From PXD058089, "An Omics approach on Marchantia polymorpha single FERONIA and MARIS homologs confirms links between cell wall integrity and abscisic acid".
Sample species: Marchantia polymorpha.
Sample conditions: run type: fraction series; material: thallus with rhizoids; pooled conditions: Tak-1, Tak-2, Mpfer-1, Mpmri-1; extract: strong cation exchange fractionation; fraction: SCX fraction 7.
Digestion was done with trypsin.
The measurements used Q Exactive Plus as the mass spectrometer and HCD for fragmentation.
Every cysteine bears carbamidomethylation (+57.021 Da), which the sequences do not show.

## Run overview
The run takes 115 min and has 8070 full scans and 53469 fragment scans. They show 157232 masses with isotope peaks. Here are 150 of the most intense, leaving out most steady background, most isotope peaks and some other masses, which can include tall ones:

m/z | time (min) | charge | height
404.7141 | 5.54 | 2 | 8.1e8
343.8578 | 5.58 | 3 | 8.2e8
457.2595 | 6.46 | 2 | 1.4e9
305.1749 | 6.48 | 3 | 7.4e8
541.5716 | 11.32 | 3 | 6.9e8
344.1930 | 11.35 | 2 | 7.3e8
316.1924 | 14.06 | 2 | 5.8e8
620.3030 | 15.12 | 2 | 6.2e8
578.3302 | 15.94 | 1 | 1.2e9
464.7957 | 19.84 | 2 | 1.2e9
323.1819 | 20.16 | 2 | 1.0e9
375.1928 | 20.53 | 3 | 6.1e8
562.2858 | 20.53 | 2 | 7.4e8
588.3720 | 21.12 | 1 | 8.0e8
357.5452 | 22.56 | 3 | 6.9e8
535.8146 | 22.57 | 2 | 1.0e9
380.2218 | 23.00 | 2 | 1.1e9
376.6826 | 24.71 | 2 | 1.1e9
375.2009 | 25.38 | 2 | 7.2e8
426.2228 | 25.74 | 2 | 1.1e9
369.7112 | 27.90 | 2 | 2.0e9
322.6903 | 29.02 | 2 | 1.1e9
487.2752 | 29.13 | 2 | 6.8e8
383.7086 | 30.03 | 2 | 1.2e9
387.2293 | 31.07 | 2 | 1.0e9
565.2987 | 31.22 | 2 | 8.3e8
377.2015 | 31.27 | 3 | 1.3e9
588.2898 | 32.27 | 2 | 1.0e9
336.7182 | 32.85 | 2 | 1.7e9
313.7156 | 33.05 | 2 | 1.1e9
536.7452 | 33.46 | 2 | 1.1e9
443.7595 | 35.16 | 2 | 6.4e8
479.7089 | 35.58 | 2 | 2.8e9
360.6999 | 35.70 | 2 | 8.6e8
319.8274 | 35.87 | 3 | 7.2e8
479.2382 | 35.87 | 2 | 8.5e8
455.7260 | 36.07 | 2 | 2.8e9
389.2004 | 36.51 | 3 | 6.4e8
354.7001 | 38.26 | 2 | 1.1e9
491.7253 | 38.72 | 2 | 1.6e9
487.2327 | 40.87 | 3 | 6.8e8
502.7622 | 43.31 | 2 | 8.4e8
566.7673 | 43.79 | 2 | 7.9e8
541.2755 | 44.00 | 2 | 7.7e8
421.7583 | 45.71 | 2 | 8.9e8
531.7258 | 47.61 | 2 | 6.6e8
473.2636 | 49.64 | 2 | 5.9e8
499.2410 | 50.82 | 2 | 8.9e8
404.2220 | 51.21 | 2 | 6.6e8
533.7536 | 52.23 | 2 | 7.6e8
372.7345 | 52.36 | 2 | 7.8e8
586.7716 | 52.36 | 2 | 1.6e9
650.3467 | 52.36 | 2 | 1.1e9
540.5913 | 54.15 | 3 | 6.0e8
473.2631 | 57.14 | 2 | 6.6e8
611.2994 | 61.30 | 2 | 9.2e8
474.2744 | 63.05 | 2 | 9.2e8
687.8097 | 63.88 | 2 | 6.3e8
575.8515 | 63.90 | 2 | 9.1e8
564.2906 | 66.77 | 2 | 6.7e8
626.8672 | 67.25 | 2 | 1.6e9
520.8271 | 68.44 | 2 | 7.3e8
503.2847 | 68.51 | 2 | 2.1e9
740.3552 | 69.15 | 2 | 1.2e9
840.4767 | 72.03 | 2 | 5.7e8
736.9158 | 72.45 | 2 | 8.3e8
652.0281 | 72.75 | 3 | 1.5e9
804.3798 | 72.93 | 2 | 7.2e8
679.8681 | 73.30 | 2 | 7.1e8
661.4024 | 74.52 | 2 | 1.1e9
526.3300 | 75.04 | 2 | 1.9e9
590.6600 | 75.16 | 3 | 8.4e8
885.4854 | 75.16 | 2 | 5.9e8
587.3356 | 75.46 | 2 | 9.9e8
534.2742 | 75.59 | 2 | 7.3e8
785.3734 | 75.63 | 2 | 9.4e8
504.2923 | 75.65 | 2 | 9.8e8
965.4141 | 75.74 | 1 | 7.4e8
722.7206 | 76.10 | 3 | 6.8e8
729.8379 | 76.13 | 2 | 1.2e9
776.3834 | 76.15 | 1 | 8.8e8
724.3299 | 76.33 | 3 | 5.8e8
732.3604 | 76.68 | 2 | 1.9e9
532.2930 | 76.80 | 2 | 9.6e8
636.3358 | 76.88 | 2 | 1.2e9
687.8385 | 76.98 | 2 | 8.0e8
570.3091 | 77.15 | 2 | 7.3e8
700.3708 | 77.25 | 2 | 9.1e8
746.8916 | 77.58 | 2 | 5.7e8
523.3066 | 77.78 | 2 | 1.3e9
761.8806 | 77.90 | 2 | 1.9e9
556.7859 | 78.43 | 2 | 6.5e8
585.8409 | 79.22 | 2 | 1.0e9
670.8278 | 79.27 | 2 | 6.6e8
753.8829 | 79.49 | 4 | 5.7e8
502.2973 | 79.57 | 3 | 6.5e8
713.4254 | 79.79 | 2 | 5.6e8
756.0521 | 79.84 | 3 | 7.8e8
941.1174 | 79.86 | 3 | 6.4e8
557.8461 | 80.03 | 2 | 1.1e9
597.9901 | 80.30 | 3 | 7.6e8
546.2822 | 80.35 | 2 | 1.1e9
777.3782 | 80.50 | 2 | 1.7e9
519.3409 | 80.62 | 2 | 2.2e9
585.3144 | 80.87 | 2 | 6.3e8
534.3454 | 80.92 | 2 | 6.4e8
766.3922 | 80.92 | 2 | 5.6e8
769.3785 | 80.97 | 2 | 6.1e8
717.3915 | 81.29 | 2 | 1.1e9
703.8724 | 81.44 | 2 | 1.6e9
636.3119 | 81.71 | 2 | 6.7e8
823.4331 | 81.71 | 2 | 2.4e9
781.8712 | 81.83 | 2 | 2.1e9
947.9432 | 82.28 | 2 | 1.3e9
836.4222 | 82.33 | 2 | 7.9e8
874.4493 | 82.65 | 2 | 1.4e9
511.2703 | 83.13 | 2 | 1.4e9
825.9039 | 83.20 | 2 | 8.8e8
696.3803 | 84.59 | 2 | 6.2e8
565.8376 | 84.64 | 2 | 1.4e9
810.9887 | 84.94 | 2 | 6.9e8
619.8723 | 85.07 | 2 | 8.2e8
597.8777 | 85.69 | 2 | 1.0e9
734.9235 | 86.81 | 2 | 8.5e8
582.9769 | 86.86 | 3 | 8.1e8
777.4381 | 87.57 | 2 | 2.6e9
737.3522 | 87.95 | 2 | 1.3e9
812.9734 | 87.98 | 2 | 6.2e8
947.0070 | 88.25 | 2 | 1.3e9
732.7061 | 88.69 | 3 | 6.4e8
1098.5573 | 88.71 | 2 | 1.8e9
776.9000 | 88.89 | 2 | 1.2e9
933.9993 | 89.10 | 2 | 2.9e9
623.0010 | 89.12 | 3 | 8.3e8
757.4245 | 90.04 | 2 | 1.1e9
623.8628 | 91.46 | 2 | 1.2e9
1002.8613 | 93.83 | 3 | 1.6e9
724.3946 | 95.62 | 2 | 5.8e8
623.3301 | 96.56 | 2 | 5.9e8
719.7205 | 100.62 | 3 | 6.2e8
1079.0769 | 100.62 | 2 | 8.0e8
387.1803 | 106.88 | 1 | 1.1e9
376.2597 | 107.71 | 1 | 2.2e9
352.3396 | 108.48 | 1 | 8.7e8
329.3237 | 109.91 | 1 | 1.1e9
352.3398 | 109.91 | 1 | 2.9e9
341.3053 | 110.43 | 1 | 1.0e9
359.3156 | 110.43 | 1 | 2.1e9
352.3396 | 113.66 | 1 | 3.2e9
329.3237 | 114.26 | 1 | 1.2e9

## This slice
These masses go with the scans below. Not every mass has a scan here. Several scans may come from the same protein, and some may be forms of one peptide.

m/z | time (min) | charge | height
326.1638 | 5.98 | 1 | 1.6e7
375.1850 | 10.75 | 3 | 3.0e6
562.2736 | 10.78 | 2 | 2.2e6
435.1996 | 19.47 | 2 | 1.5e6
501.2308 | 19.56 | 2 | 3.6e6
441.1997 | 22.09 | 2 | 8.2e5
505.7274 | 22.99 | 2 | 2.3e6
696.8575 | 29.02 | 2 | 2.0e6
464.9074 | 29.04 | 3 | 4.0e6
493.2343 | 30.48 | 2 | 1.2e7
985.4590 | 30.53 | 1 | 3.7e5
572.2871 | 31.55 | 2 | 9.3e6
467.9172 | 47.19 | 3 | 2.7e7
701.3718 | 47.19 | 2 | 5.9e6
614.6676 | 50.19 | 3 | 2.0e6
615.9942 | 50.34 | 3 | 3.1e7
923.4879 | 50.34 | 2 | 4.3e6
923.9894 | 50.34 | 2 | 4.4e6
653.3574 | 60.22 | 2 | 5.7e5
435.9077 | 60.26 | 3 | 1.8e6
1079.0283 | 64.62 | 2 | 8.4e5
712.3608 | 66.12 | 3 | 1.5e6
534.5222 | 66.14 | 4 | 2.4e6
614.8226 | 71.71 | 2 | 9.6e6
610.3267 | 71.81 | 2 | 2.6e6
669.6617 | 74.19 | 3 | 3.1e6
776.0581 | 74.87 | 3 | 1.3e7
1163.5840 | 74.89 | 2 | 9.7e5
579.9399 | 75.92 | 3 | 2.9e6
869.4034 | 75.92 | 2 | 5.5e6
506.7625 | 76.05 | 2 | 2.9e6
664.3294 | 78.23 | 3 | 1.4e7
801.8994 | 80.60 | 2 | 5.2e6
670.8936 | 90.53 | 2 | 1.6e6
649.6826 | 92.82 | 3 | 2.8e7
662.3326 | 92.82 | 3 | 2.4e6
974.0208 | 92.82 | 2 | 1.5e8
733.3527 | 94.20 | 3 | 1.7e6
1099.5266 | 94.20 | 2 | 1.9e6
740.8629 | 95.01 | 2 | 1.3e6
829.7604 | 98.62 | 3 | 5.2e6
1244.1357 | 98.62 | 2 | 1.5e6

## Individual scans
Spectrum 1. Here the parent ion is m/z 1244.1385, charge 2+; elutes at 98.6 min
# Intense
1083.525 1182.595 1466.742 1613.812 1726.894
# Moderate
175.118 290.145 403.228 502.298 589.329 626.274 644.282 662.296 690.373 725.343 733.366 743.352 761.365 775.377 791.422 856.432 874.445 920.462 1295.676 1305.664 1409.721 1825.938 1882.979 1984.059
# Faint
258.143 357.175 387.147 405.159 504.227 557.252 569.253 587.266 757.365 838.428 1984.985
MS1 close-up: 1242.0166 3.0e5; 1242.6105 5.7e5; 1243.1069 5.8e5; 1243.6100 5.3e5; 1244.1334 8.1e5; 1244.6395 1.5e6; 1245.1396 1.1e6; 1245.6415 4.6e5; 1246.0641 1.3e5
Peptide matches:
  VSSTETGVIFGNIVYETTSVLDR | 0.99
Source protein: Coatomer subunit beta (AXG93_369s1130, A0A176VSJ2)
Identified fragments: y1 at 175.118, y2 at 290.145, y3 at 403.228, y4 at 502.298, y5 at 589.329, y6 at 690.373, y7 at 791.422, y8 at 920.462, y9 at 1083.525, y10 at 1182.595, y11 at 1295.676, y12 at 1409.721, y13 at 1466.742, y14 at 1613.812, y15 at 1726.894, y17 at 1882.979, b5 at 504.227, b7 at 662.296, b8 at 761.365, b9 at 874.445, b13 at 1305.664, b4-H2O at 357.175, b6-H2O at 587.266, b7-H2O at 644.282, b8-H2O at 743.352, b9-H2O at 856.432, a8 at 733.366, internal TGV at 258.143, internal SSTE at 405.159

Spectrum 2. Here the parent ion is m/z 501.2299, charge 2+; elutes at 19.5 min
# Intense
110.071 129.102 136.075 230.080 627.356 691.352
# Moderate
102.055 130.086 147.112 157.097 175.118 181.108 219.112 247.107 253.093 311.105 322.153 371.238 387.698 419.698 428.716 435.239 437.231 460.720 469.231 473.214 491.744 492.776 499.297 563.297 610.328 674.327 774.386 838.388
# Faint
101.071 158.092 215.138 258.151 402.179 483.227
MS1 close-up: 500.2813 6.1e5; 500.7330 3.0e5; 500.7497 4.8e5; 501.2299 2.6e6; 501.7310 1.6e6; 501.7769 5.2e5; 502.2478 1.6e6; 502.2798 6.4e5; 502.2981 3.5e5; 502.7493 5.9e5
Peptide matches:
  YM(ox)QQLM(ox)R | 0.99
Source protein: Mitogen-activated protein kinase (AXG93_4773s1190, A0A176WLN0)
Identified fragments: y1 at 175.118, y2 at 322.153, y3 at 435.239, y4 at 563.297, y5 at 691.352, y6 at 838.388, y6++ at 419.698, b2 at 311.105, y1-NH3 at 158.092, y3-CH4SO at 371.238, y4-CH4SO at 499.297, y5-CH4SO at 627.356, y5-NH3 at 674.327, y6-CH4SO at 774.386, y6-CH4SO++ at 387.698, b2-CH4SO at 247.107, precursor-CH4SO++ at 469.231, imm(Q) at 101.071, imm(Y) at 136.075

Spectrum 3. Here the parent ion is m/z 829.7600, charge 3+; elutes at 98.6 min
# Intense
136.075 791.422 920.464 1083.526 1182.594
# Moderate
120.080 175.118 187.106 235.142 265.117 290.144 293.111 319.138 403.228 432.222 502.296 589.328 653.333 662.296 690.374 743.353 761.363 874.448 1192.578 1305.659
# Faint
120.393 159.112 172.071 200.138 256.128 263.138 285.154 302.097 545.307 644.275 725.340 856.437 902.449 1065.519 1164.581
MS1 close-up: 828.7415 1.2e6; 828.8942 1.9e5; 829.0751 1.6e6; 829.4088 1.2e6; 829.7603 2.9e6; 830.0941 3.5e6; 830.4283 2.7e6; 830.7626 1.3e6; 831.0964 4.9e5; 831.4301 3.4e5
The same neutral mass as scan 1, in a different charge state and at about the same time. Shared peaks include that scan's y3, y4, y5, y6, y7, y8, y9 and y10.
Peptide matches:
  VSSTETGVIFGNIVYETTSVLDR | 0.99
Source protein: Coatomer subunit beta (AXG93_369s1130, A0A176VSJ2)
Identified fragments: y1 at 175.118, y2 at 290.144, y3 at 403.228, y4 at 502.296, y5 at 589.328, y6 at 690.374, y7 at 791.422, y8 at 920.464, y9 at 1083.526, y10 at 1182.594, b2 at 187.106, b7 at 662.296, b8 at 761.363, b9 at 874.448, b12 at 1192.578, b13 at 1305.659, y8-H2O at 902.449, y9-H2O at 1065.519, y10-H2O at 1164.581, b3-H2O at 256.128, b8-H2O at 743.353, b9-H2O at 856.437, a2 at 159.112, internal GN at 172.071, internal VY-CO at 235.142, internal VY at 263.138, internal YE-CO at 265.117, internal GNI at 285.154, internal YE at 293.111, internal FGN at 319.138, internal IFGN at 432.222, imm(F) at 120.080, imm(Y) at 136.075

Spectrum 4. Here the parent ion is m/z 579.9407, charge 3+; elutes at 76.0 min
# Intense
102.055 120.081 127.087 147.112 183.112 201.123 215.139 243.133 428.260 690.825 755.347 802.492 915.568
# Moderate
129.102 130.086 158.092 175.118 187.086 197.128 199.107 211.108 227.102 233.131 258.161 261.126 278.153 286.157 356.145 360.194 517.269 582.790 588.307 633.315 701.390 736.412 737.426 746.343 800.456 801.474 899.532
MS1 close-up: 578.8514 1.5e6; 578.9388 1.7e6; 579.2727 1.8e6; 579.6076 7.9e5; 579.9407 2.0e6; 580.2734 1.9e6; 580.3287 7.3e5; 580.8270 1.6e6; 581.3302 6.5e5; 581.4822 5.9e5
Peptide matches:
  EVEDTMEIVREEMK | 0.99
Source protein: Kinesin motor domain-containing protein (Mp_1g23880, A0AAF6ATM3)
Identified fragments: y1 at 147.112, y2 at 278.153, y8++ at 517.269, y9++ at 582.790, y10++ at 633.315, y11++ at 690.825, y12++ at 755.347, y1-H2O at 129.102, y1-NH3 at 130.086, y2-NH3 at 261.126, y12-H2O++ at 746.343, b2-H2O at 211.108, a1 at 102.055, a2 at 201.123

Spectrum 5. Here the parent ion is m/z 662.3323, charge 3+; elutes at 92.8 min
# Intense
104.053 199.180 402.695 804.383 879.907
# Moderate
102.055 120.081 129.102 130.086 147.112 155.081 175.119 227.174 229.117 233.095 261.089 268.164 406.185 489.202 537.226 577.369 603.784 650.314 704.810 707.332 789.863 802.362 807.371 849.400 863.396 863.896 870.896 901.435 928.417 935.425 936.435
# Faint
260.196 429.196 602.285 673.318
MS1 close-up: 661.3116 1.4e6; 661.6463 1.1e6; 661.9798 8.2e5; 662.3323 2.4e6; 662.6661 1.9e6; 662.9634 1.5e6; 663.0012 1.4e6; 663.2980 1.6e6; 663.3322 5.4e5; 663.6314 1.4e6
Peptide matches:
  LITELIGSPEDSDLGFLK + a calcium ion in place of two protons (+37.947 Da) (site open) | 0.40
Source protein: Mitogen-activated protein kinase (AXG93_4773s1190, A0A176WLN0), if the peptide is right
Identified fragments: y1 at 147.112, y2 at 260.196, y5 at 577.369, y16++ at 879.907, b2 at 227.174, y1-H2O at 129.102, y1-NH3 at 130.086, y16-H2O++ at 870.896, a2 at 199.180, imm(E) at 102.055, imm(F) at 120.081

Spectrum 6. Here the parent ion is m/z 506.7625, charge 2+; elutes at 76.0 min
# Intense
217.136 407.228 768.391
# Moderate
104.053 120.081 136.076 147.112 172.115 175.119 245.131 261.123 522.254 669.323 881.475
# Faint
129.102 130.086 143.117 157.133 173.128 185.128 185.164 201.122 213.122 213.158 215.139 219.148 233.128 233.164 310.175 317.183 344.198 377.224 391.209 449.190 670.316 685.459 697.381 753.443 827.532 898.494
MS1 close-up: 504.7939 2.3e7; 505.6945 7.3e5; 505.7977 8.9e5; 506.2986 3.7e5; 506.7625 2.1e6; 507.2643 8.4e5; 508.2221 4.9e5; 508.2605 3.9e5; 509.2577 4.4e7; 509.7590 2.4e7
Peptide matches:
  MLVFDPYK | 0.99
Source protein: Mitogen-activated protein kinase (AXG93_4773s1190, A0A176WLN0)
Identified fragments: y1 at 147.112, y2 at 310.175, y3 at 407.228, y4 at 522.254, y5 at 669.323, y6 at 768.391, y7 at 881.475, b2 at 245.131, b3 at 344.198, y1-H2O at 129.102, y1-NH3 at 130.086, a2 at 217.136, internal LV-CO at 185.164, internal LV at 213.158, internal PY-CO at 233.128, internal PY at 261.123, imm(M) at 104.053, imm(F) at 120.081, imm(Y) at 136.076

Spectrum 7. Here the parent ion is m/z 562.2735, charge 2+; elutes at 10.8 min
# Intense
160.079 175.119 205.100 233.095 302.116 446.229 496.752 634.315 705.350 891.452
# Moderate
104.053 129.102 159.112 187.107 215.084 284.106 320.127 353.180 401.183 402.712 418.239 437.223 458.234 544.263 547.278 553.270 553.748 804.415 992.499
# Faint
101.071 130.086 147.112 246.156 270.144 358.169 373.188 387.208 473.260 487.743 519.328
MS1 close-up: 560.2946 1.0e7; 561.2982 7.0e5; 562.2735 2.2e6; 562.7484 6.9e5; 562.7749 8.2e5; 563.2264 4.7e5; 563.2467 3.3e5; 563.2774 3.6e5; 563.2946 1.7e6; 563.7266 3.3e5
Peptide matches:
  MTSVASEKDR | 0.99
Source protein: Kinesin motor domain-containing protein (Mp_1g23880, A0AAF6ATM3)
Identified fragments: y1 at 175.119, y3 at 418.239, y4 at 547.278, y5 at 634.315, y6 at 705.350, y6++ at 353.180, y7 at 804.415, y7++ at 402.712, y8 at 891.452, y8++ at 446.229, y9 at 992.499, y9++ at 496.752, b2 at 233.095, b3 at 320.127, y8-H2O++ at 437.223, y9-H2O++ at 487.743, b2-H2O at 215.084, b3-H2O at 302.116, b4-H2O at 401.183, a2 at 205.100, precursor-H2O++ at 553.270, internal SV-CO at 159.112, internal SV at 187.107, imm(M) at 104.053

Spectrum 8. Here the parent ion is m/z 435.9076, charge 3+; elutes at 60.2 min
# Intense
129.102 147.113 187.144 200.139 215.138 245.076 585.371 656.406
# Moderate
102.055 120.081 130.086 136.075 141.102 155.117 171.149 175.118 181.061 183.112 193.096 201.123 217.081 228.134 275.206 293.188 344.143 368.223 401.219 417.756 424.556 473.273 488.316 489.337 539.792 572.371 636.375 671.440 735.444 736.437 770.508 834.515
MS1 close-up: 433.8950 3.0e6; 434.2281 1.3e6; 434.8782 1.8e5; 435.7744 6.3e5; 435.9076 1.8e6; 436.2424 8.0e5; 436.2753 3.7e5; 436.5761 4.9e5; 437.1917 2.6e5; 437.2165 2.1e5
Peptide matches:
  NIDEVVM(ox)TLKK | 0.99
Source protein: Coatomer subunit beta (AXG93_369s1130, A0A176VSJ2)
Identified fragments: y1 at 147.113, y2 at 275.206, y4 at 489.337, y5 at 636.375, y6 at 735.444, y6++ at 368.223, y7 at 834.515, y7++ at 417.756, y9++ at 539.792, b2 at 228.134, y1-H2O at 129.102, y1-NH3 at 130.086, y5-CH4SO at 572.371, y6-CH4SO at 671.440, y7-CH4SO at 770.508, y8-H2O++ at 473.273, a2 at 200.139, internal DEV at 344.143, imm(E) at 102.055

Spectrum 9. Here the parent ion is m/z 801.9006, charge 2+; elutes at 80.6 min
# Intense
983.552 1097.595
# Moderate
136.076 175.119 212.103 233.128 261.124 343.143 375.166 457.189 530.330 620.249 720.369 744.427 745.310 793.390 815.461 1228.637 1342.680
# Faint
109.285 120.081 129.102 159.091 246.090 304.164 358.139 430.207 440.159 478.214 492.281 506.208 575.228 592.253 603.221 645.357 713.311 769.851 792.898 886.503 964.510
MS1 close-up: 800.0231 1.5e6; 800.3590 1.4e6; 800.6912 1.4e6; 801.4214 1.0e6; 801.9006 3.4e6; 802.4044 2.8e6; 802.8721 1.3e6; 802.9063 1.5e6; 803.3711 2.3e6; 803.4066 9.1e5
Peptide matches:
  YPNMNPAAVDLIER | 0.99
Source protein: Mitogen-activated protein kinase (AXG93_4773s1190, A0A176WLN0)
Identified fragments: y1 at 175.119, y2 at 304.164, y4 at 530.330, y5 at 645.357, y6 at 744.427, y7 at 815.461, y8 at 886.503, y9 at 983.552, y9++ at 492.281, y10 at 1097.595, y11 at 1228.637, y12 at 1342.680, y13++ at 720.369, b2 at 261.124, b3 at 375.166, b4 at 506.208, b5 at 620.249, b3-NH3 at 358.139, b5-NH3 at 603.221, a2 at 233.128, a4 at 478.214, a5 at 592.253, precursor-H2O++ at 792.898, precursor-NH3++ at 793.390, internal PN at 212.103, internal NM at 246.090, internal PNM at 343.143, internal PNMN at 457.189, imm(Y) at 136.076

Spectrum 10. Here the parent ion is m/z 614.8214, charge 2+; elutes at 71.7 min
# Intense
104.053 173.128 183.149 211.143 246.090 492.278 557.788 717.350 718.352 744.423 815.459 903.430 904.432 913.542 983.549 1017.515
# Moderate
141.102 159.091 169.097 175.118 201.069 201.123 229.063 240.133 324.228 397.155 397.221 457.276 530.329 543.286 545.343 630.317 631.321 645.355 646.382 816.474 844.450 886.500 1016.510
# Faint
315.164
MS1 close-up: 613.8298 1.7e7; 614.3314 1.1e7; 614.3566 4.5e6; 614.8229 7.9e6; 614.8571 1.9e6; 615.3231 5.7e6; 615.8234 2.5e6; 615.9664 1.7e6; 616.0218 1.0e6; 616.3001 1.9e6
Compared with scan 9, this peptide measures about 374.16 Da lighter. Shared peaks include that scan's y1, y4, y5, y6, y7, y8, y9 and y9++. Shifted by that mass: scan 9's b5 to 246.090 (b2 here).
Peptide matches:
  MNPAAVDLIER | 0.99
Source protein: Mitogen-activated protein kinase (AXG93_4773s1190, A0A176WLN0)
Identified fragments: y1 at 175.118, y4 at 530.329, y5 at 645.355, y6 at 744.423, y7 at 815.459, y8 at 886.500, y9 at 983.549, y9++ at 492.278, b2 at 246.090, b2-NH3 at 229.063, b4-NH3 at 397.155, internal PAA at 240.133, imm(M) at 104.053

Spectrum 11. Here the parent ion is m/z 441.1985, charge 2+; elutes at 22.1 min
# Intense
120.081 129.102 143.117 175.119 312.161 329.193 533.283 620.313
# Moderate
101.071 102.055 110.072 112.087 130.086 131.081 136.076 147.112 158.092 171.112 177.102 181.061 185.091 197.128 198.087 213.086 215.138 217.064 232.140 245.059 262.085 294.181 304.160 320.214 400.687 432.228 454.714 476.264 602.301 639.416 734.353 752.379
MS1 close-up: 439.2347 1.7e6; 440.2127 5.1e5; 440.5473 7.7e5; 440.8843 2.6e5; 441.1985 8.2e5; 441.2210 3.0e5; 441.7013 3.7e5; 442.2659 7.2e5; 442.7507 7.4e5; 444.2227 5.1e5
Peptide matches:
  M(ox)NSGFPGR | 0.99
Source protein: Kinesin motor domain-containing protein (Mp_1g23880, A0AAF6ATM3)
Identified fragments: y1 at 175.119, y2 at 232.140, y3 at 329.193, y4 at 476.264, y5 at 533.283, y6 at 620.313, y7 at 734.353, b2 at 262.085, y1-NH3 at 158.092, y6-H2O at 602.301, b2-CH4SO at 198.087, b2-NH3 at 245.059, imm(R-NH3) at 112.087, imm(F) at 120.081

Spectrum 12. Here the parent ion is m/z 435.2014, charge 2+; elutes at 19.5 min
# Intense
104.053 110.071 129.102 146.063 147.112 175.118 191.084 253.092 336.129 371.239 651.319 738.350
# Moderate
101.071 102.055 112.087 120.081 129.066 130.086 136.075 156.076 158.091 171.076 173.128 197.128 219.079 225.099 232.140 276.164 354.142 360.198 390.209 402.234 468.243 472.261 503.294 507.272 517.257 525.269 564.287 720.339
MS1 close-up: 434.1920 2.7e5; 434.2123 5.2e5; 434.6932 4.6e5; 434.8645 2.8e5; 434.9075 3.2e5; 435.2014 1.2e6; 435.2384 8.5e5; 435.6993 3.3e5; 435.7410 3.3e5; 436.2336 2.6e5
Peptide matches:
  MSSGFQGR | 0.99
Source protein: Kinesin motor domain-containing protein (Mp_1g23880, A0AAF6ATM3)
Identified fragments: y1 at 175.118, y2 at 232.140, y3 at 360.198, y5 at 564.287, y6 at 651.319, y7 at 738.350, b2 at 219.079, y1-NH3 at 158.091, y7-H2O at 720.339, a2 at 191.084, imm(Q) at 101.071, imm(M) at 104.053, imm(R-NH3) at 112.087, imm(F) at 120.081

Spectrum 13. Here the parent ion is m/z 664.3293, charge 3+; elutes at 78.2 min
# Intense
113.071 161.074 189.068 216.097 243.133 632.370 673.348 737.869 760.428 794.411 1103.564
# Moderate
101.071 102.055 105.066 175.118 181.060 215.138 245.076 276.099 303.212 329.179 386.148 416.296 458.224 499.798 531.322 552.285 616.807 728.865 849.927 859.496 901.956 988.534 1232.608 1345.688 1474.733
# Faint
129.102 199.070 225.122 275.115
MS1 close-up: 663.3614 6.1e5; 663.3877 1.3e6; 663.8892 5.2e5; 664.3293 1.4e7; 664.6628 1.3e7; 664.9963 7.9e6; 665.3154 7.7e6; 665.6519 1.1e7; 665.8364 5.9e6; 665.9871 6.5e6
Peptide matches:
  GMSQLELEDEVQTDLKR | 0.99
Source protein: Coatomer subunit beta (AXG93_369s1130, A0A176VSJ2)
Identified fragments: y1 at 175.118, y2 at 303.212, y3 at 416.296, y4 at 531.322, y5 at 632.370, y6 at 760.428, y7 at 859.496, y8 at 988.534, y9 at 1103.564, y9++ at 552.285, y10 at 1232.608, y10++ at 616.807, y11 at 1345.688, y11++ at 673.348, y12 at 1474.733, y12++ at 737.869, y13++ at 794.411, y15++ at 901.956, b2 at 189.068, b3 at 276.099, y12-H2O++ at 728.865, y14-NH3++ at 849.927, b4-H2O at 386.148, a2 at 161.074, internal LE-CO at 215.138, internal SQ at 216.097, internal LE-H2O at 225.122, internal LE at 243.133, internal ED at 245.076, internal SQL at 329.179, internal SQLE at 458.224, imm(Q) at 101.071, imm(E) at 102.055

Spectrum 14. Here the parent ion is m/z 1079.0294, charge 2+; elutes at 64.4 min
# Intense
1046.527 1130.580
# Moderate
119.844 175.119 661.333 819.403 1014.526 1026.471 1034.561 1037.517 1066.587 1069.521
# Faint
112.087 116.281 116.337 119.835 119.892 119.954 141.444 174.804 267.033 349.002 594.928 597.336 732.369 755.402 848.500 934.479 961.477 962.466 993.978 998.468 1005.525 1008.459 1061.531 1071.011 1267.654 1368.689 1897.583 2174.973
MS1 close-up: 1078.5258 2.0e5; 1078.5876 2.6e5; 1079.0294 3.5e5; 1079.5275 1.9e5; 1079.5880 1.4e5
Peptide matches: no reliable match

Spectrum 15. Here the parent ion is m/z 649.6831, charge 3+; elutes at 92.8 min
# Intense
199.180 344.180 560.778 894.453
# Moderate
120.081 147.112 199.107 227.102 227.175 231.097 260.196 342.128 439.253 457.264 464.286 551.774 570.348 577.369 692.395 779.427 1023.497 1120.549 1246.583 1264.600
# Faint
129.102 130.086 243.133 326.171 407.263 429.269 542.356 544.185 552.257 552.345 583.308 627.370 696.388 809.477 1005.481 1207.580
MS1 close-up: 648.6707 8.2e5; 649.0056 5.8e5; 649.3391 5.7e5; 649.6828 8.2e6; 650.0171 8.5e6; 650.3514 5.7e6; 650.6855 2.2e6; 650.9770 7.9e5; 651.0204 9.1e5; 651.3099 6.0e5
Peptide matches:
  LITELIGSPEDSDLGFLK | 0.99
Source protein: Mitogen-activated protein kinase (AXG93_4773s1190, A0A176WLN0)
Identified fragments: y1 at 147.112, y2 at 260.196, y3 at 407.263, y4 at 464.286, y5 at 577.369, y6 at 692.395, y7 at 779.427, y8 at 894.453, y9 at 1023.497, y10 at 1120.549, y10++ at 560.778, y11 at 1207.580, y12 at 1264.600, b2 at 227.175, b4 at 457.264, b5 at 570.348, y1-H2O at 129.102, y1-NH3 at 130.086, y9-H2O at 1005.481, y10-H2O++ at 551.774, y12-H2O at 1246.583, b4-H2O at 439.253, b8-H2O at 809.477, a2 at 199.180, a4 at 429.269, a5 at 542.356, internal PE-CO at 199.107, internal PE at 227.102, internal TE at 231.097, internal EL at 243.133, internal ITE-H2O at 326.171, internal PED at 342.128, internal ITE at 344.180, internal PEDSD at 544.185, imm(F) at 120.081

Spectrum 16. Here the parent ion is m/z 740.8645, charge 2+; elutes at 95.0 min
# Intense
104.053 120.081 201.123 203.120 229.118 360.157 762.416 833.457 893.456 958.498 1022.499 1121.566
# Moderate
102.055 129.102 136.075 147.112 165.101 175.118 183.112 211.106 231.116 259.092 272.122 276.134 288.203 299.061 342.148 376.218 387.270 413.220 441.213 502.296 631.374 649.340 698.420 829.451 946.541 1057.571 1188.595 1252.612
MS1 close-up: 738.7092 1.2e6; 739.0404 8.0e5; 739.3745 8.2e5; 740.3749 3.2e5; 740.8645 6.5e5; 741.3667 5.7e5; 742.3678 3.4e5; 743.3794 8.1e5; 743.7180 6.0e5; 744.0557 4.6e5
Peptide matches:
  EVMVEMIM(ox)DVLR | 0.99
Source protein: Coatomer subunit beta (AXG93_369s1130, A0A176VSJ2)
Identified fragments: y1 at 175.118, y2 at 288.203, y3 at 387.270, y4 at 502.296, y6 at 762.416, y7 at 893.456, y8 at 1022.499, y9 at 1121.566, y10 at 1252.612, b2 at 229.118, b3 at 360.157, y6-CH4SO at 698.420, y8-CH4SO at 958.498, y9-CH4SO at 1057.571, b2-H2O at 211.106, b3-H2O at 342.148, b4-H2O at 441.213, a1 at 102.055, a2 at 201.123, internal VM-CO at 203.120, internal VM at 231.116, imm(M) at 104.053

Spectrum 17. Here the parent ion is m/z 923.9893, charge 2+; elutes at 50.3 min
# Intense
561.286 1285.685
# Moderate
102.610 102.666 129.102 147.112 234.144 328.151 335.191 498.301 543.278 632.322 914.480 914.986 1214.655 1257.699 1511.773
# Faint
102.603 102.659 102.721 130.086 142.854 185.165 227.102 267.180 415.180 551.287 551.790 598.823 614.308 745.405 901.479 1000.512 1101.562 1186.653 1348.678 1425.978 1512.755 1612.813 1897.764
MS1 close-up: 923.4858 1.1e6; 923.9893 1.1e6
Peptide matches:
  LVERPQNYTLAPETSK with an M+1 precursor | 0.99
Source protein: Coatomer subunit beta (AXG93_369s1130, A0A176VSJ2)
Identified fragments: y1 at 147.112, y2 at 234.144, y3 at 335.191, y5 at 561.286, y6 at 632.322, y7 at 745.405, y12 at 1348.678, b4 at 498.301, b8 at 1000.512, b9 at 1101.562, b9++ at 551.287, b10 at 1214.655, b11 at 1285.685, b13 at 1511.773, b14 at 1612.813, y1-H2O at 129.102, y1-NH3 at 130.086, y5-H2O at 543.278, y6-H2O at 614.308, b10-H2O++ at 598.823, a2 at 185.165, a10 at 1186.653, precursor-H2O++ at 914.480, internal PE at 227.102, internal PET at 328.151, internal PETS at 415.180, b9++ isotope at 551.790, precursor-H2O++ isotope at 914.986

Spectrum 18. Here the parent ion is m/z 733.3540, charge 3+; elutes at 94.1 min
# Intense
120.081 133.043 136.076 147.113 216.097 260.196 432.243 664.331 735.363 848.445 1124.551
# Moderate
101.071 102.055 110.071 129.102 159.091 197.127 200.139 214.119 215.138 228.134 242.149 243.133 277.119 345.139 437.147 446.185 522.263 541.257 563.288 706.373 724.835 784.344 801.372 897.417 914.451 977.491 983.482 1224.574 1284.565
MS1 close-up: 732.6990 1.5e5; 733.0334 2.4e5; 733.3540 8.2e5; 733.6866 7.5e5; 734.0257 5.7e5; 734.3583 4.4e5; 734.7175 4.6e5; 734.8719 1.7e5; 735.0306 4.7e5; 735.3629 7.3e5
Peptide matches:
  TNETLQNLCFELATMGDLK | 0.99
Source protein: Coatomer subunit beta (AXG93_369s1130, A0A176VSJ2)
Identified fragments: y1 at 147.113, y2 at 260.196, y4 at 432.243, y5 at 563.288, y6 at 664.331, y7 at 735.363, y8 at 848.445, y9 at 977.491, y10 at 1124.551, b2 at 216.097, b3 at 345.139, b4 at 446.185, b7 at 801.372, b8 at 914.451, y1-H2O at 129.102, b5-H2O at 541.257, b7-NH3 at 784.344, b8-NH3 at 897.417, internal TL-H2O at 197.127, internal NL-CO at 200.139, internal TL at 215.138, internal NL at 228.134, internal LQ at 242.149, internal EL at 243.133, internal FE at 277.119, internal CFE at 437.147, imm(Q) at 101.071, imm(E) at 102.055, imm(F) at 120.081, imm(C(cam)) at 133.043

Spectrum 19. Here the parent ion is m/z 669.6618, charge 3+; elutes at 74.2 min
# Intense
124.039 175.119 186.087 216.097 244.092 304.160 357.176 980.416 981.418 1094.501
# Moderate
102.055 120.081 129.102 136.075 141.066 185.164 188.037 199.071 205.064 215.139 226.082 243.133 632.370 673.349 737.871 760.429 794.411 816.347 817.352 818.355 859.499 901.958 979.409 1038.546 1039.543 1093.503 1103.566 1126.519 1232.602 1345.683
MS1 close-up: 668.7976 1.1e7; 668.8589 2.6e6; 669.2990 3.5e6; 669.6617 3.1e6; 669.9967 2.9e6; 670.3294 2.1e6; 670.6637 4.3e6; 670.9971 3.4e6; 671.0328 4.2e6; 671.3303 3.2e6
Against scan 13, this peptide measures about 16.00 Da heavier. The peaks in common include scan 13's y7, y9, y10, y11, y11++, y12++, y13++ and y15++. Moved by the same mass: that scan's b2 to 205.064.
Peptide matches:
  GM(ox)SQLELEDEVQTDLKR | 0.99
Source protein: Coatomer subunit beta (AXG93_369s1130, A0A176VSJ2)
Identified fragments: y1 at 175.119, y5 at 632.370, y6 at 760.429, y7 at 859.499, y9 at 1103.566, y10 at 1232.602, y11 at 1345.683, y11++ at 673.349, y12++ at 737.871, y13++ at 794.411, y15++ at 901.958, b2 at 205.064, b2-CH4SO at 141.066, internal EVQ at 357.176, imm(E) at 102.055

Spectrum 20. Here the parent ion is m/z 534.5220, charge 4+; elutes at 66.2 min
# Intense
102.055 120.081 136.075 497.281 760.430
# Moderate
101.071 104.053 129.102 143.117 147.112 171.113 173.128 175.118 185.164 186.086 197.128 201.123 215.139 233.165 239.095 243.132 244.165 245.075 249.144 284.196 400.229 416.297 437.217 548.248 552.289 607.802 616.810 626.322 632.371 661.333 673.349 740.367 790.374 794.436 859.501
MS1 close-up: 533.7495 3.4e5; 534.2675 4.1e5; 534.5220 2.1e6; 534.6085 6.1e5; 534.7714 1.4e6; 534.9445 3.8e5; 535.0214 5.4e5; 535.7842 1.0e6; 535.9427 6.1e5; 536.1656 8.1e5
Against scan 19, the neutral mass is about 128.10 Da heavier. Shared peaks include that scan's y1, y5, y6, y7 and y11++.
Peptide matches:
  KGM(ox)SQLELEDEVQTDLKR | 0.99
Source protein: Coatomer subunit beta (AXG93_369s1130, A0A176VSJ2)
Identified fragments: y1 at 175.118, y3 at 416.297, y5 at 632.371, y6 at 760.430, y7 at 859.501, y9++ at 552.289, y10++ at 616.810, y11++ at 673.349, b5 at 548.248, b6 at 661.333, b7 at 790.374, y10-H2O++ at 607.802, imm(Q) at 101.071, imm(E) at 102.055, imm(M) at 104.053
Further peaks fit a co-eluting peptide: VALVYGQMNEPPGAR [z=3] - b2 at 171.113, b3 at 284.196, y4 at 400.229, y5 at 497.281, y6 at 626.322, y7 at 740.367

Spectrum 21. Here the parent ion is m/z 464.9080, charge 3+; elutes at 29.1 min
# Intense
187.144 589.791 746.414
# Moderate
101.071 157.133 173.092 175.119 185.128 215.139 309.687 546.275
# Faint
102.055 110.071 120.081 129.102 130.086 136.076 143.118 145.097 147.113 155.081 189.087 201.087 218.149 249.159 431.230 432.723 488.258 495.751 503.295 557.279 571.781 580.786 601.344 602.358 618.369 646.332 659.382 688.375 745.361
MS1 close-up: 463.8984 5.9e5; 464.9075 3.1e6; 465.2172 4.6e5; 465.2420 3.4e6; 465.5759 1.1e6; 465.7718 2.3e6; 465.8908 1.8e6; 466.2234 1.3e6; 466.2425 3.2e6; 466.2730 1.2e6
Peptide matches:
  TLSTEQDLSSRR | 0.99
Source protein: Coatomer subunit beta (AXG93_369s1130, A0A176VSJ2)
Identified fragments: y1 at 175.119, y5 at 618.369, y5++ at 309.687, y7++ at 431.230, y8++ at 495.751, y9++ at 546.275, y10++ at 589.791, y11++ at 646.332, b2 at 215.139, y4-NH3 at 488.258, y5-NH3 at 601.344, y10-H2O++ at 580.786, a2 at 187.144, internal ST at 189.087, imm(Q) at 101.071, imm(E) at 102.055

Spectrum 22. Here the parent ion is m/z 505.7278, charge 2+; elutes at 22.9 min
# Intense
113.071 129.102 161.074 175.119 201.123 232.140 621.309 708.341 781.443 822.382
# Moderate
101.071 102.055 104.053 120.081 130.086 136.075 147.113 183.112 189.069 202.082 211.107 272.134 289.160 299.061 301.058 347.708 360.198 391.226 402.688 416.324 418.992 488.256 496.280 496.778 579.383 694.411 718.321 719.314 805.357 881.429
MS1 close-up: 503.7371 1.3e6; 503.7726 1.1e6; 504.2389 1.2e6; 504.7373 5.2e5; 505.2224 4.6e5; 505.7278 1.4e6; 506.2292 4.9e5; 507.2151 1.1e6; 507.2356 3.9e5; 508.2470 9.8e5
Peptide matches:
  GMNSNFQGR | 0.99
Source protein: Kinesin motor domain-containing protein (Mp_1g23880, A0AAF6ATM3)
Identified fragments: y1 at 175.119, y2 at 232.140, y3 at 360.198, y5 at 621.309, y6 at 708.341, y7 at 822.382, b2 at 189.069, y7-NH3 at 805.357, y7-H2O++ at 402.688, a2 at 161.074, internal NS at 202.082, imm(Q) at 101.071, imm(M) at 104.053, imm(F) at 120.081

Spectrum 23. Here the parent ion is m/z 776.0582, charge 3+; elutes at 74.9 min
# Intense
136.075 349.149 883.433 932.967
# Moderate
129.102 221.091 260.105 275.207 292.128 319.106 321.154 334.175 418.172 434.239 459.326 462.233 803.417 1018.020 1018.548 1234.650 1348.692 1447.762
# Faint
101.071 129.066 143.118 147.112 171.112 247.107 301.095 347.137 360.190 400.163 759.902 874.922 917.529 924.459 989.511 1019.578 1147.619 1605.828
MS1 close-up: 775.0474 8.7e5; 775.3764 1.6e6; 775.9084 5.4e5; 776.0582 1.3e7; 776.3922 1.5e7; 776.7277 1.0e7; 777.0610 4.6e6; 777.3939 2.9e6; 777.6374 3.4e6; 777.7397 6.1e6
Peptide matches:
  GAYGIVCSAVNSETTEEVAIKK | 0.99
Source protein: Mitogen-activated protein kinase (AXG93_4773s1190, A0A176WLN0)
Identified fragments: y1 at 147.112, y2 at 275.207, y4 at 459.326, y8 at 917.529, y10 at 1147.619, y11 at 1234.650, y12 at 1348.692, y13 at 1447.762, y14++ at 759.902, y15 at 1605.828, y15++ at 803.417, y16++ at 883.433, y17++ at 932.967, y18++ at 989.511, y19++ at 1018.020, b2 at 129.066, b3 at 292.128, b4 at 349.149, b5 at 462.233, y1-H2O at 129.102, y16-NH3++ at 874.922, y17-NH3++ at 924.459, a2 at 101.071, a4 at 321.154, a5 at 434.239, internal GI-CO at 143.118, internal GI at 171.112, internal YG at 221.091, internal VC at 260.105, internal CSA-H2O at 301.095, internal CSA at 319.106, internal YGI at 334.175, internal VCS at 347.137, internal VCSA at 418.172, imm(Y) at 136.075

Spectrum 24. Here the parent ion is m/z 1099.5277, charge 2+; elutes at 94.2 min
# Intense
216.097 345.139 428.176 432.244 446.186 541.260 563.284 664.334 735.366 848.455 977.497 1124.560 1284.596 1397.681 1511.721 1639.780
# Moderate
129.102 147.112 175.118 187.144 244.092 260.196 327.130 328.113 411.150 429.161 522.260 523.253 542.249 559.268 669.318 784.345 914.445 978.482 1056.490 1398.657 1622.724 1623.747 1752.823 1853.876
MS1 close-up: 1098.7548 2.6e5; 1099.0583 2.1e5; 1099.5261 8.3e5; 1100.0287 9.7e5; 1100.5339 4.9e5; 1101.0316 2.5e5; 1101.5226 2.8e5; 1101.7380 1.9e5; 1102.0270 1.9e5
The same neutral mass as scan 18, at another charge and at about the same time. Shared peaks include that scan's y2, y4, y5, y6, y7, y8, y9 and y10.
Peptide matches:
  TNETLQNLCFELATMGDLK | 0.99
Source protein: Coatomer subunit beta (AXG93_369s1130, A0A176VSJ2)
Identified fragments: y1 at 147.112, y2 at 260.196, y4 at 432.244, y5 at 563.284, y6 at 664.334, y7 at 735.366, y8 at 848.455, y9 at 977.497, y10 at 1124.560, y11 at 1284.596, y12 at 1397.681, y13 at 1511.721, y14 at 1639.780, b2 at 216.097, b3 at 345.139, b4 at 446.186, b5 at 559.268, b8 at 914.445, y1-H2O at 129.102, b3-H2O at 327.130, b3-NH3 at 328.113, b4-H2O at 428.176, b4-NH3 at 429.161, b5-H2O at 541.260, b5-NH3 at 542.249, b6-H2O at 669.318, b7-NH3 at 784.345, internal NE at 244.092

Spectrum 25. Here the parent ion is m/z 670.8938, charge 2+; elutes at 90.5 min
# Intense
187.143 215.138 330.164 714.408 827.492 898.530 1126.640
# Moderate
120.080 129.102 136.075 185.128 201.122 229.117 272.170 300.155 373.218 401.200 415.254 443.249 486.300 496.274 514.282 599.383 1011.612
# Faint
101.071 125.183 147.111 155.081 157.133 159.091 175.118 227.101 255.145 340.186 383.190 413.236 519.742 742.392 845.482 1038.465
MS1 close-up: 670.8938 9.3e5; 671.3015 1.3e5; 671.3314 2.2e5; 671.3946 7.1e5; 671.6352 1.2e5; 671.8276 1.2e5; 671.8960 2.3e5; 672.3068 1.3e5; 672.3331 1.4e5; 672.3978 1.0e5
Peptide matches:
  TLDIALDLITPR | 0.99
Source protein: Coatomer subunit beta (AXG93_369s1130, A0A176VSJ2)
Identified fragments: y1 at 175.118, y2 at 272.170, y3 at 373.218, y4 at 486.300, y5 at 599.383, y6 at 714.408, y7 at 827.492, y8 at 898.530, y9 at 1011.612, y10 at 1126.640, b2 at 215.138, b3 at 330.164, b4 at 443.249, b5 at 514.282, b7 at 742.392, y2-NH3 at 255.145, b5-H2O at 496.274, a2 at 187.143, a4 at 415.254, internal IA-CO at 157.133, internal IA at 185.128, internal LD-CO at 201.122, internal LD at 229.117, internal DIA at 300.155, internal LDIA at 413.236

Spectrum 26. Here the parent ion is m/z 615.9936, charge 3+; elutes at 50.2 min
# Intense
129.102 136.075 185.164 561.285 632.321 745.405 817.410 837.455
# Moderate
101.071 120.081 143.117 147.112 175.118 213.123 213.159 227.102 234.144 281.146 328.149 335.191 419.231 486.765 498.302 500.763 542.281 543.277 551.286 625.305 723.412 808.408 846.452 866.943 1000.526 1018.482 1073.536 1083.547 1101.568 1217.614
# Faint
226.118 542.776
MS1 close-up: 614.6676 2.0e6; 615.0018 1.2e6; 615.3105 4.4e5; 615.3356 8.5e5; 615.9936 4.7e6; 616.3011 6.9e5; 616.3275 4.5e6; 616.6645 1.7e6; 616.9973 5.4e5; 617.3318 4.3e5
Peptide matches:
  LVERPQNYTLAPETSK | 0.99
Source protein: Coatomer subunit beta (AXG93_369s1130, A0A176VSJ2)
Identified fragments: y1 at 147.112, y2 at 234.144, y3 at 335.191, y5 at 561.285, y5++ at 281.146, y6 at 632.321, y7 at 745.405, y8 at 846.452, y14++ at 817.410, y15++ at 866.943, b2 at 213.159, b4 at 498.302, b6 at 723.412, b7 at 837.455, b7++ at 419.231, b8 at 1000.526, b8++ at 500.763, b9 at 1101.568, b9++ at 551.286, y1-H2O at 129.102, y5-H2O at 543.277, y14-H2O++ at 808.408, b9-H2O at 1083.547, b9-H2O++ at 542.281, b9-NH3++ at 542.776, a2 at 185.164, internal PQ at 226.118, internal PE at 227.102, internal PET at 328.149, imm(Q) at 101.071, imm(Y) at 136.075

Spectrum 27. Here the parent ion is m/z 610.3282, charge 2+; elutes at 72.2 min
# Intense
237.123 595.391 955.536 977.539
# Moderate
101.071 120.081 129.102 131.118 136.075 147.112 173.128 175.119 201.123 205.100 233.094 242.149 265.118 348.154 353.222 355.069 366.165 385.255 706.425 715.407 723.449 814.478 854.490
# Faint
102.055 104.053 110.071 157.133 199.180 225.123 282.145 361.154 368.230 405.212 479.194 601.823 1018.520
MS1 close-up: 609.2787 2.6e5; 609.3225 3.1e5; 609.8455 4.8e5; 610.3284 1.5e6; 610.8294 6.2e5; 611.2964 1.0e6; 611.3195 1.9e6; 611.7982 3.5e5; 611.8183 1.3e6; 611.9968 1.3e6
Peptide matches:
  TYTMQPLPLR | 0.99
Source protein: Kinesin motor domain-containing protein (Mp_1g23880, A0AAF6ATM3)
Identified fragments: y1 at 175.119, y3 at 385.255, y5 at 595.391, y6 at 723.449, y7 at 854.490, y8 at 955.536, b2 at 265.118, b3 at 366.165, y3-NH3 at 368.230, y6-NH3 at 706.425, b3-H2O at 348.154, b4-H2O at 479.194, a2 at 237.123, internal TM-CO at 205.100, internal TM at 233.094, internal TMQ at 361.154, imm(Q) at 101.071, imm(M) at 104.053, imm(Y) at 136.075
Further peaks fit a co-eluting peptide: LQYVQELVAR [z=2] - b2 at 242.149, b3 at 405.212, y6 at 715.407, y7 at 814.478, y8 at 977.539

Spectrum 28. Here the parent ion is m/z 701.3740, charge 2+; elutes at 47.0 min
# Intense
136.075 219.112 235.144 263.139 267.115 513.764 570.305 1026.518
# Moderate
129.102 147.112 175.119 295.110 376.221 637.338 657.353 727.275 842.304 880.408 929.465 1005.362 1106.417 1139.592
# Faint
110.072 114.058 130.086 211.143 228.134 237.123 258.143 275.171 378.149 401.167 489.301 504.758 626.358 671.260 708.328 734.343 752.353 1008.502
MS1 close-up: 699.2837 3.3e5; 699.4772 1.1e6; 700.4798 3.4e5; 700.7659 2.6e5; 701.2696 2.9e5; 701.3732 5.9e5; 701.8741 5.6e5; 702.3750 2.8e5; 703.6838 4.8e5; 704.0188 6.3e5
Peptide matches:
  YVLPSTDHTIQK | 0.99
Source protein: Coatomer subunit beta (AXG93_369s1130, A0A176VSJ2)
Identified fragments: y1 at 147.112, y2 at 275.171, y4 at 489.301, y5 at 626.358, y8 at 929.465, y9 at 1026.518, y9++ at 513.764, y10 at 1139.592, y10++ at 570.305, b2 at 263.139, b3 at 376.221, y1-H2O at 129.102, y1-NH3 at 130.086, y2-NH3 at 258.143, y9-H2O at 1008.502, y9-H2O++ at 504.758, a2 at 235.144, internal LP at 211.143, internal PSTD at 401.167, imm(H) at 110.072, imm(Y) at 136.075

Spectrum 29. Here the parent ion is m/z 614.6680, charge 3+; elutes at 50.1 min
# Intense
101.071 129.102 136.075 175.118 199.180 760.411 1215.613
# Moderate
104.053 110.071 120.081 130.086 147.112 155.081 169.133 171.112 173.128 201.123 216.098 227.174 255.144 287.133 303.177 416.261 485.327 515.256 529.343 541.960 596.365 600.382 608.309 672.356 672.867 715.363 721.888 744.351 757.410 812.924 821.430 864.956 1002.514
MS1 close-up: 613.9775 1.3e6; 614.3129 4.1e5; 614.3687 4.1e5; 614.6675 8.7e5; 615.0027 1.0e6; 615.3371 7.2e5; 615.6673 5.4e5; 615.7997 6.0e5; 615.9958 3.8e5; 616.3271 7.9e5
Peptide matches:
  LSQAVKPETQCALIQR | 0.99
Source protein: Uncharacterized protein (Mp_5g13180, A0AAF6BHV4)
Identified fragments: y1 at 175.118, y2 at 303.177, y3 at 416.261, y4 at 529.343, y5 at 600.382, y6 at 760.411, y10 at 1215.613, y10++ at 608.309, y11++ at 672.356, y12++ at 721.888, y13++ at 757.410, y14++ at 821.430, y15++ at 864.956, b2 at 201.123, y14-NH3++ at 812.924, a2 at 173.128, internal AV at 171.112, internal LI-CO at 199.180, internal SQ at 216.098, internal LI at 227.174, internal SQA at 287.133, imm(Q) at 101.071

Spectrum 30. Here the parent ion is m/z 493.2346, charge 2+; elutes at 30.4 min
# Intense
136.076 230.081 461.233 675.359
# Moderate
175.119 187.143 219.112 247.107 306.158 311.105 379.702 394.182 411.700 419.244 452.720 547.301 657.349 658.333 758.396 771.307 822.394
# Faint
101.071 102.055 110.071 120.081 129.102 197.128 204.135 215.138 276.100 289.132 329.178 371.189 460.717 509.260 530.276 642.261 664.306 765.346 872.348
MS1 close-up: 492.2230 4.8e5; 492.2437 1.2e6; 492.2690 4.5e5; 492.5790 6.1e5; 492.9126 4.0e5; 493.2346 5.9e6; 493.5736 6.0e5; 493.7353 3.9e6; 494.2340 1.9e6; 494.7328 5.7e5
Relative to scan 2, the neutral mass is about 15.99 Da lighter. Recurring here: that scan's b2 and y1. Moved by the same mass: that scan's y2 to 306.158, y3 to 419.244, y4 to 547.301, y5 to 675.359, y6 to 822.394.
Peptide matches:
  YM(ox)QQLMR | 0.99
Source protein: Mitogen-activated protein kinase (AXG93_4773s1190, A0A176WLN0)
Identified fragments: y1 at 175.119, y2 at 306.158, y3 at 419.244, y4 at 547.301, y5 at 675.359, y6 at 822.394, y6++ at 411.700, b2 at 311.105, y2-NH3 at 289.132, y4-NH3 at 530.276, y5-NH3 at 658.333, y6-CH4SO at 758.396, y6-CH4SO++ at 379.702, b2-CH4SO at 247.107, precursor-CH4SO++ at 461.233, internal M(ox)Q at 276.100, imm(Q) at 101.071, imm(Y) at 136.076

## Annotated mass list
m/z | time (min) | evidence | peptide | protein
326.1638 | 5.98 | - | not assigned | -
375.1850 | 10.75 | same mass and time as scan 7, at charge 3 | MTSVASEKDR | Kinesin motor domain-containing protein (A0AAF6ATM3)
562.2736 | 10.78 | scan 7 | MTSVASEKDR | Kinesin motor domain-containing protein (A0AAF6ATM3)
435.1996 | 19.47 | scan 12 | MSSGFQGR | Kinesin motor domain-containing protein (A0AAF6ATM3)
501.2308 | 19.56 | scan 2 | YM(ox)QQLM(ox)R | Mitogen-activated protein kinase (A0A176WLN0)
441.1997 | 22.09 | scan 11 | M(ox)NSGFPGR | Kinesin motor domain-containing protein (A0AAF6ATM3)
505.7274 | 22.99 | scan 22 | GMNSNFQGR | Kinesin motor domain-containing protein (A0AAF6ATM3)
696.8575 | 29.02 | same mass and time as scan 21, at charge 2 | TLSTEQDLSSRR | Coatomer subunit beta (A0A176VSJ2)
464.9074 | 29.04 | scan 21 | TLSTEQDLSSRR | Coatomer subunit beta (A0A176VSJ2)
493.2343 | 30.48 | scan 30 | YM(ox)QQLMR | Mitogen-activated protein kinase (A0A176WLN0)
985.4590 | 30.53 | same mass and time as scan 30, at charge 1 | YM(ox)QQLMR | Mitogen-activated protein kinase (A0A176WLN0)
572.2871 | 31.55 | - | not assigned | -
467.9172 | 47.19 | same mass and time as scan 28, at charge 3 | YVLPSTDHTIQK | Coatomer subunit beta (A0A176VSJ2)
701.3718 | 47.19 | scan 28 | YVLPSTDHTIQK | Coatomer subunit beta (A0A176VSJ2)
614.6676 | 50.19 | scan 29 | LSQAVKPETQCALIQR | Uncharacterized protein (A0AAF6BHV4)
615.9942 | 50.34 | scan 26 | LVERPQNYTLAPETSK | Coatomer subunit beta (A0A176VSJ2)
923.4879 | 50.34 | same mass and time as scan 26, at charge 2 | LVERPQNYTLAPETSK | Coatomer subunit beta (A0A176VSJ2)
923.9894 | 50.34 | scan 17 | LVERPQNYTLAPETSK with an M+1 precursor | Coatomer subunit beta (A0A176VSJ2)
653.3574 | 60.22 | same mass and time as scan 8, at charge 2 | NIDEVVM(ox)TLKK | Coatomer subunit beta (A0A176VSJ2)
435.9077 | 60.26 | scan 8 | NIDEVVM(ox)TLKK | Coatomer subunit beta (A0A176VSJ2)
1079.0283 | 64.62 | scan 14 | not assigned | -
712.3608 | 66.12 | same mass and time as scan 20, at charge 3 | KGM(ox)SQLELEDEVQTDLKR | Coatomer subunit beta (A0A176VSJ2)
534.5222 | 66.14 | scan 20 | KGM(ox)SQLELEDEVQTDLKR | Coatomer subunit beta (A0A176VSJ2)
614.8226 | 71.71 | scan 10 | MNPAAVDLIER | Mitogen-activated protein kinase (A0A176WLN0)
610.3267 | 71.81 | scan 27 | TYTMQPLPLR | Kinesin motor domain-containing protein (A0AAF6ATM3)
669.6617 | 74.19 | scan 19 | GM(ox)SQLELEDEVQTDLKR | Coatomer subunit beta (A0A176VSJ2)
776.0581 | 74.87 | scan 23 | GAYGIVCSAVNSETTEEVAIKK | Mitogen-activated protein kinase (A0A176WLN0)
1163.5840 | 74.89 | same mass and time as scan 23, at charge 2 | GAYGIVCSAVNSETTEEVAIKK | Mitogen-activated protein kinase (A0A176WLN0)
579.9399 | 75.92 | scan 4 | EVEDTMEIVREEMK | Kinesin motor domain-containing protein (A0AAF6ATM3)
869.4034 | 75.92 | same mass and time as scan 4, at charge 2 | EVEDTMEIVREEMK | Kinesin motor domain-containing protein (A0AAF6ATM3)
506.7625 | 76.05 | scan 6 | MLVFDPYK | Mitogen-activated protein kinase (A0A176WLN0)
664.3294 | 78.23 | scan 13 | GMSQLELEDEVQTDLKR | Coatomer subunit beta (A0A176VSJ2)
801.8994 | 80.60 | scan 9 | YPNMNPAAVDLIER | Mitogen-activated protein kinase (A0A176WLN0)
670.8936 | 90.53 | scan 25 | TLDIALDLITPR | Coatomer subunit beta (A0A176VSJ2)
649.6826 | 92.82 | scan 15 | LITELIGSPEDSDLGFLK | Mitogen-activated protein kinase (A0A176WLN0)
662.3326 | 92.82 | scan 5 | LITELIGSPEDSDLGFLK plus a calcium ion in place of two protons (+37.947 Da), site not determined (only a guess) | Mitogen-activated protein kinase (A0A176WLN0), if the peptide is right
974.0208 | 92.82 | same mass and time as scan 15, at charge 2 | LITELIGSPEDSDLGFLK | Mitogen-activated protein kinase (A0A176WLN0)
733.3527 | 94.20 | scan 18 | TNETLQNLCFELATMGDLK | Coatomer subunit beta (A0A176VSJ2)
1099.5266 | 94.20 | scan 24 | TNETLQNLCFELATMGDLK | Coatomer subunit beta (A0A176VSJ2)
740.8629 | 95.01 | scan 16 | EVMVEMIM(ox)DVLR | Coatomer subunit beta (A0A176VSJ2)
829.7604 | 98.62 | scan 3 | VSSTETGVIFGNIVYETTSVLDR | Coatomer subunit beta (A0A176VSJ2)
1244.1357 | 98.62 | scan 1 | VSSTETGVIFGNIVYETTSVLDR | Coatomer subunit beta (A0A176VSJ2)

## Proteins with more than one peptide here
- Scans 1, 3, 8, 13, 16, 17, 18, 19, 20, 21, 24, 25, 26 and 28: 10 peptides of Coatomer subunit beta (AXG93_369s1130, A0A176VSJ2). These scans cover residues 61-72, 178-189, 312-323, 336-358, 689-706, 757-791 and 799-821 of its 953 residues.
- Scans 2, 6, 9, 10, 15, 23 and 30: 6 peptides of Mitogen-activated protein kinase (AXG93_4773s1190, A0A176WLN0). These scans cover residues 50-71, 253-270, 277-283 and 293-314 of its 376 residues. Scan 5 may belong here too.
- Scans 4, 7, 11, 12, 22 and 27: 6 peptides of Kinesin motor domain-containing protein (Mp_1g23880, A0AAF6ATM3). These scans cover residues 299-308, 618-626, 764-771, 803-810, 828-837 and 958-971 of its 1030 residues.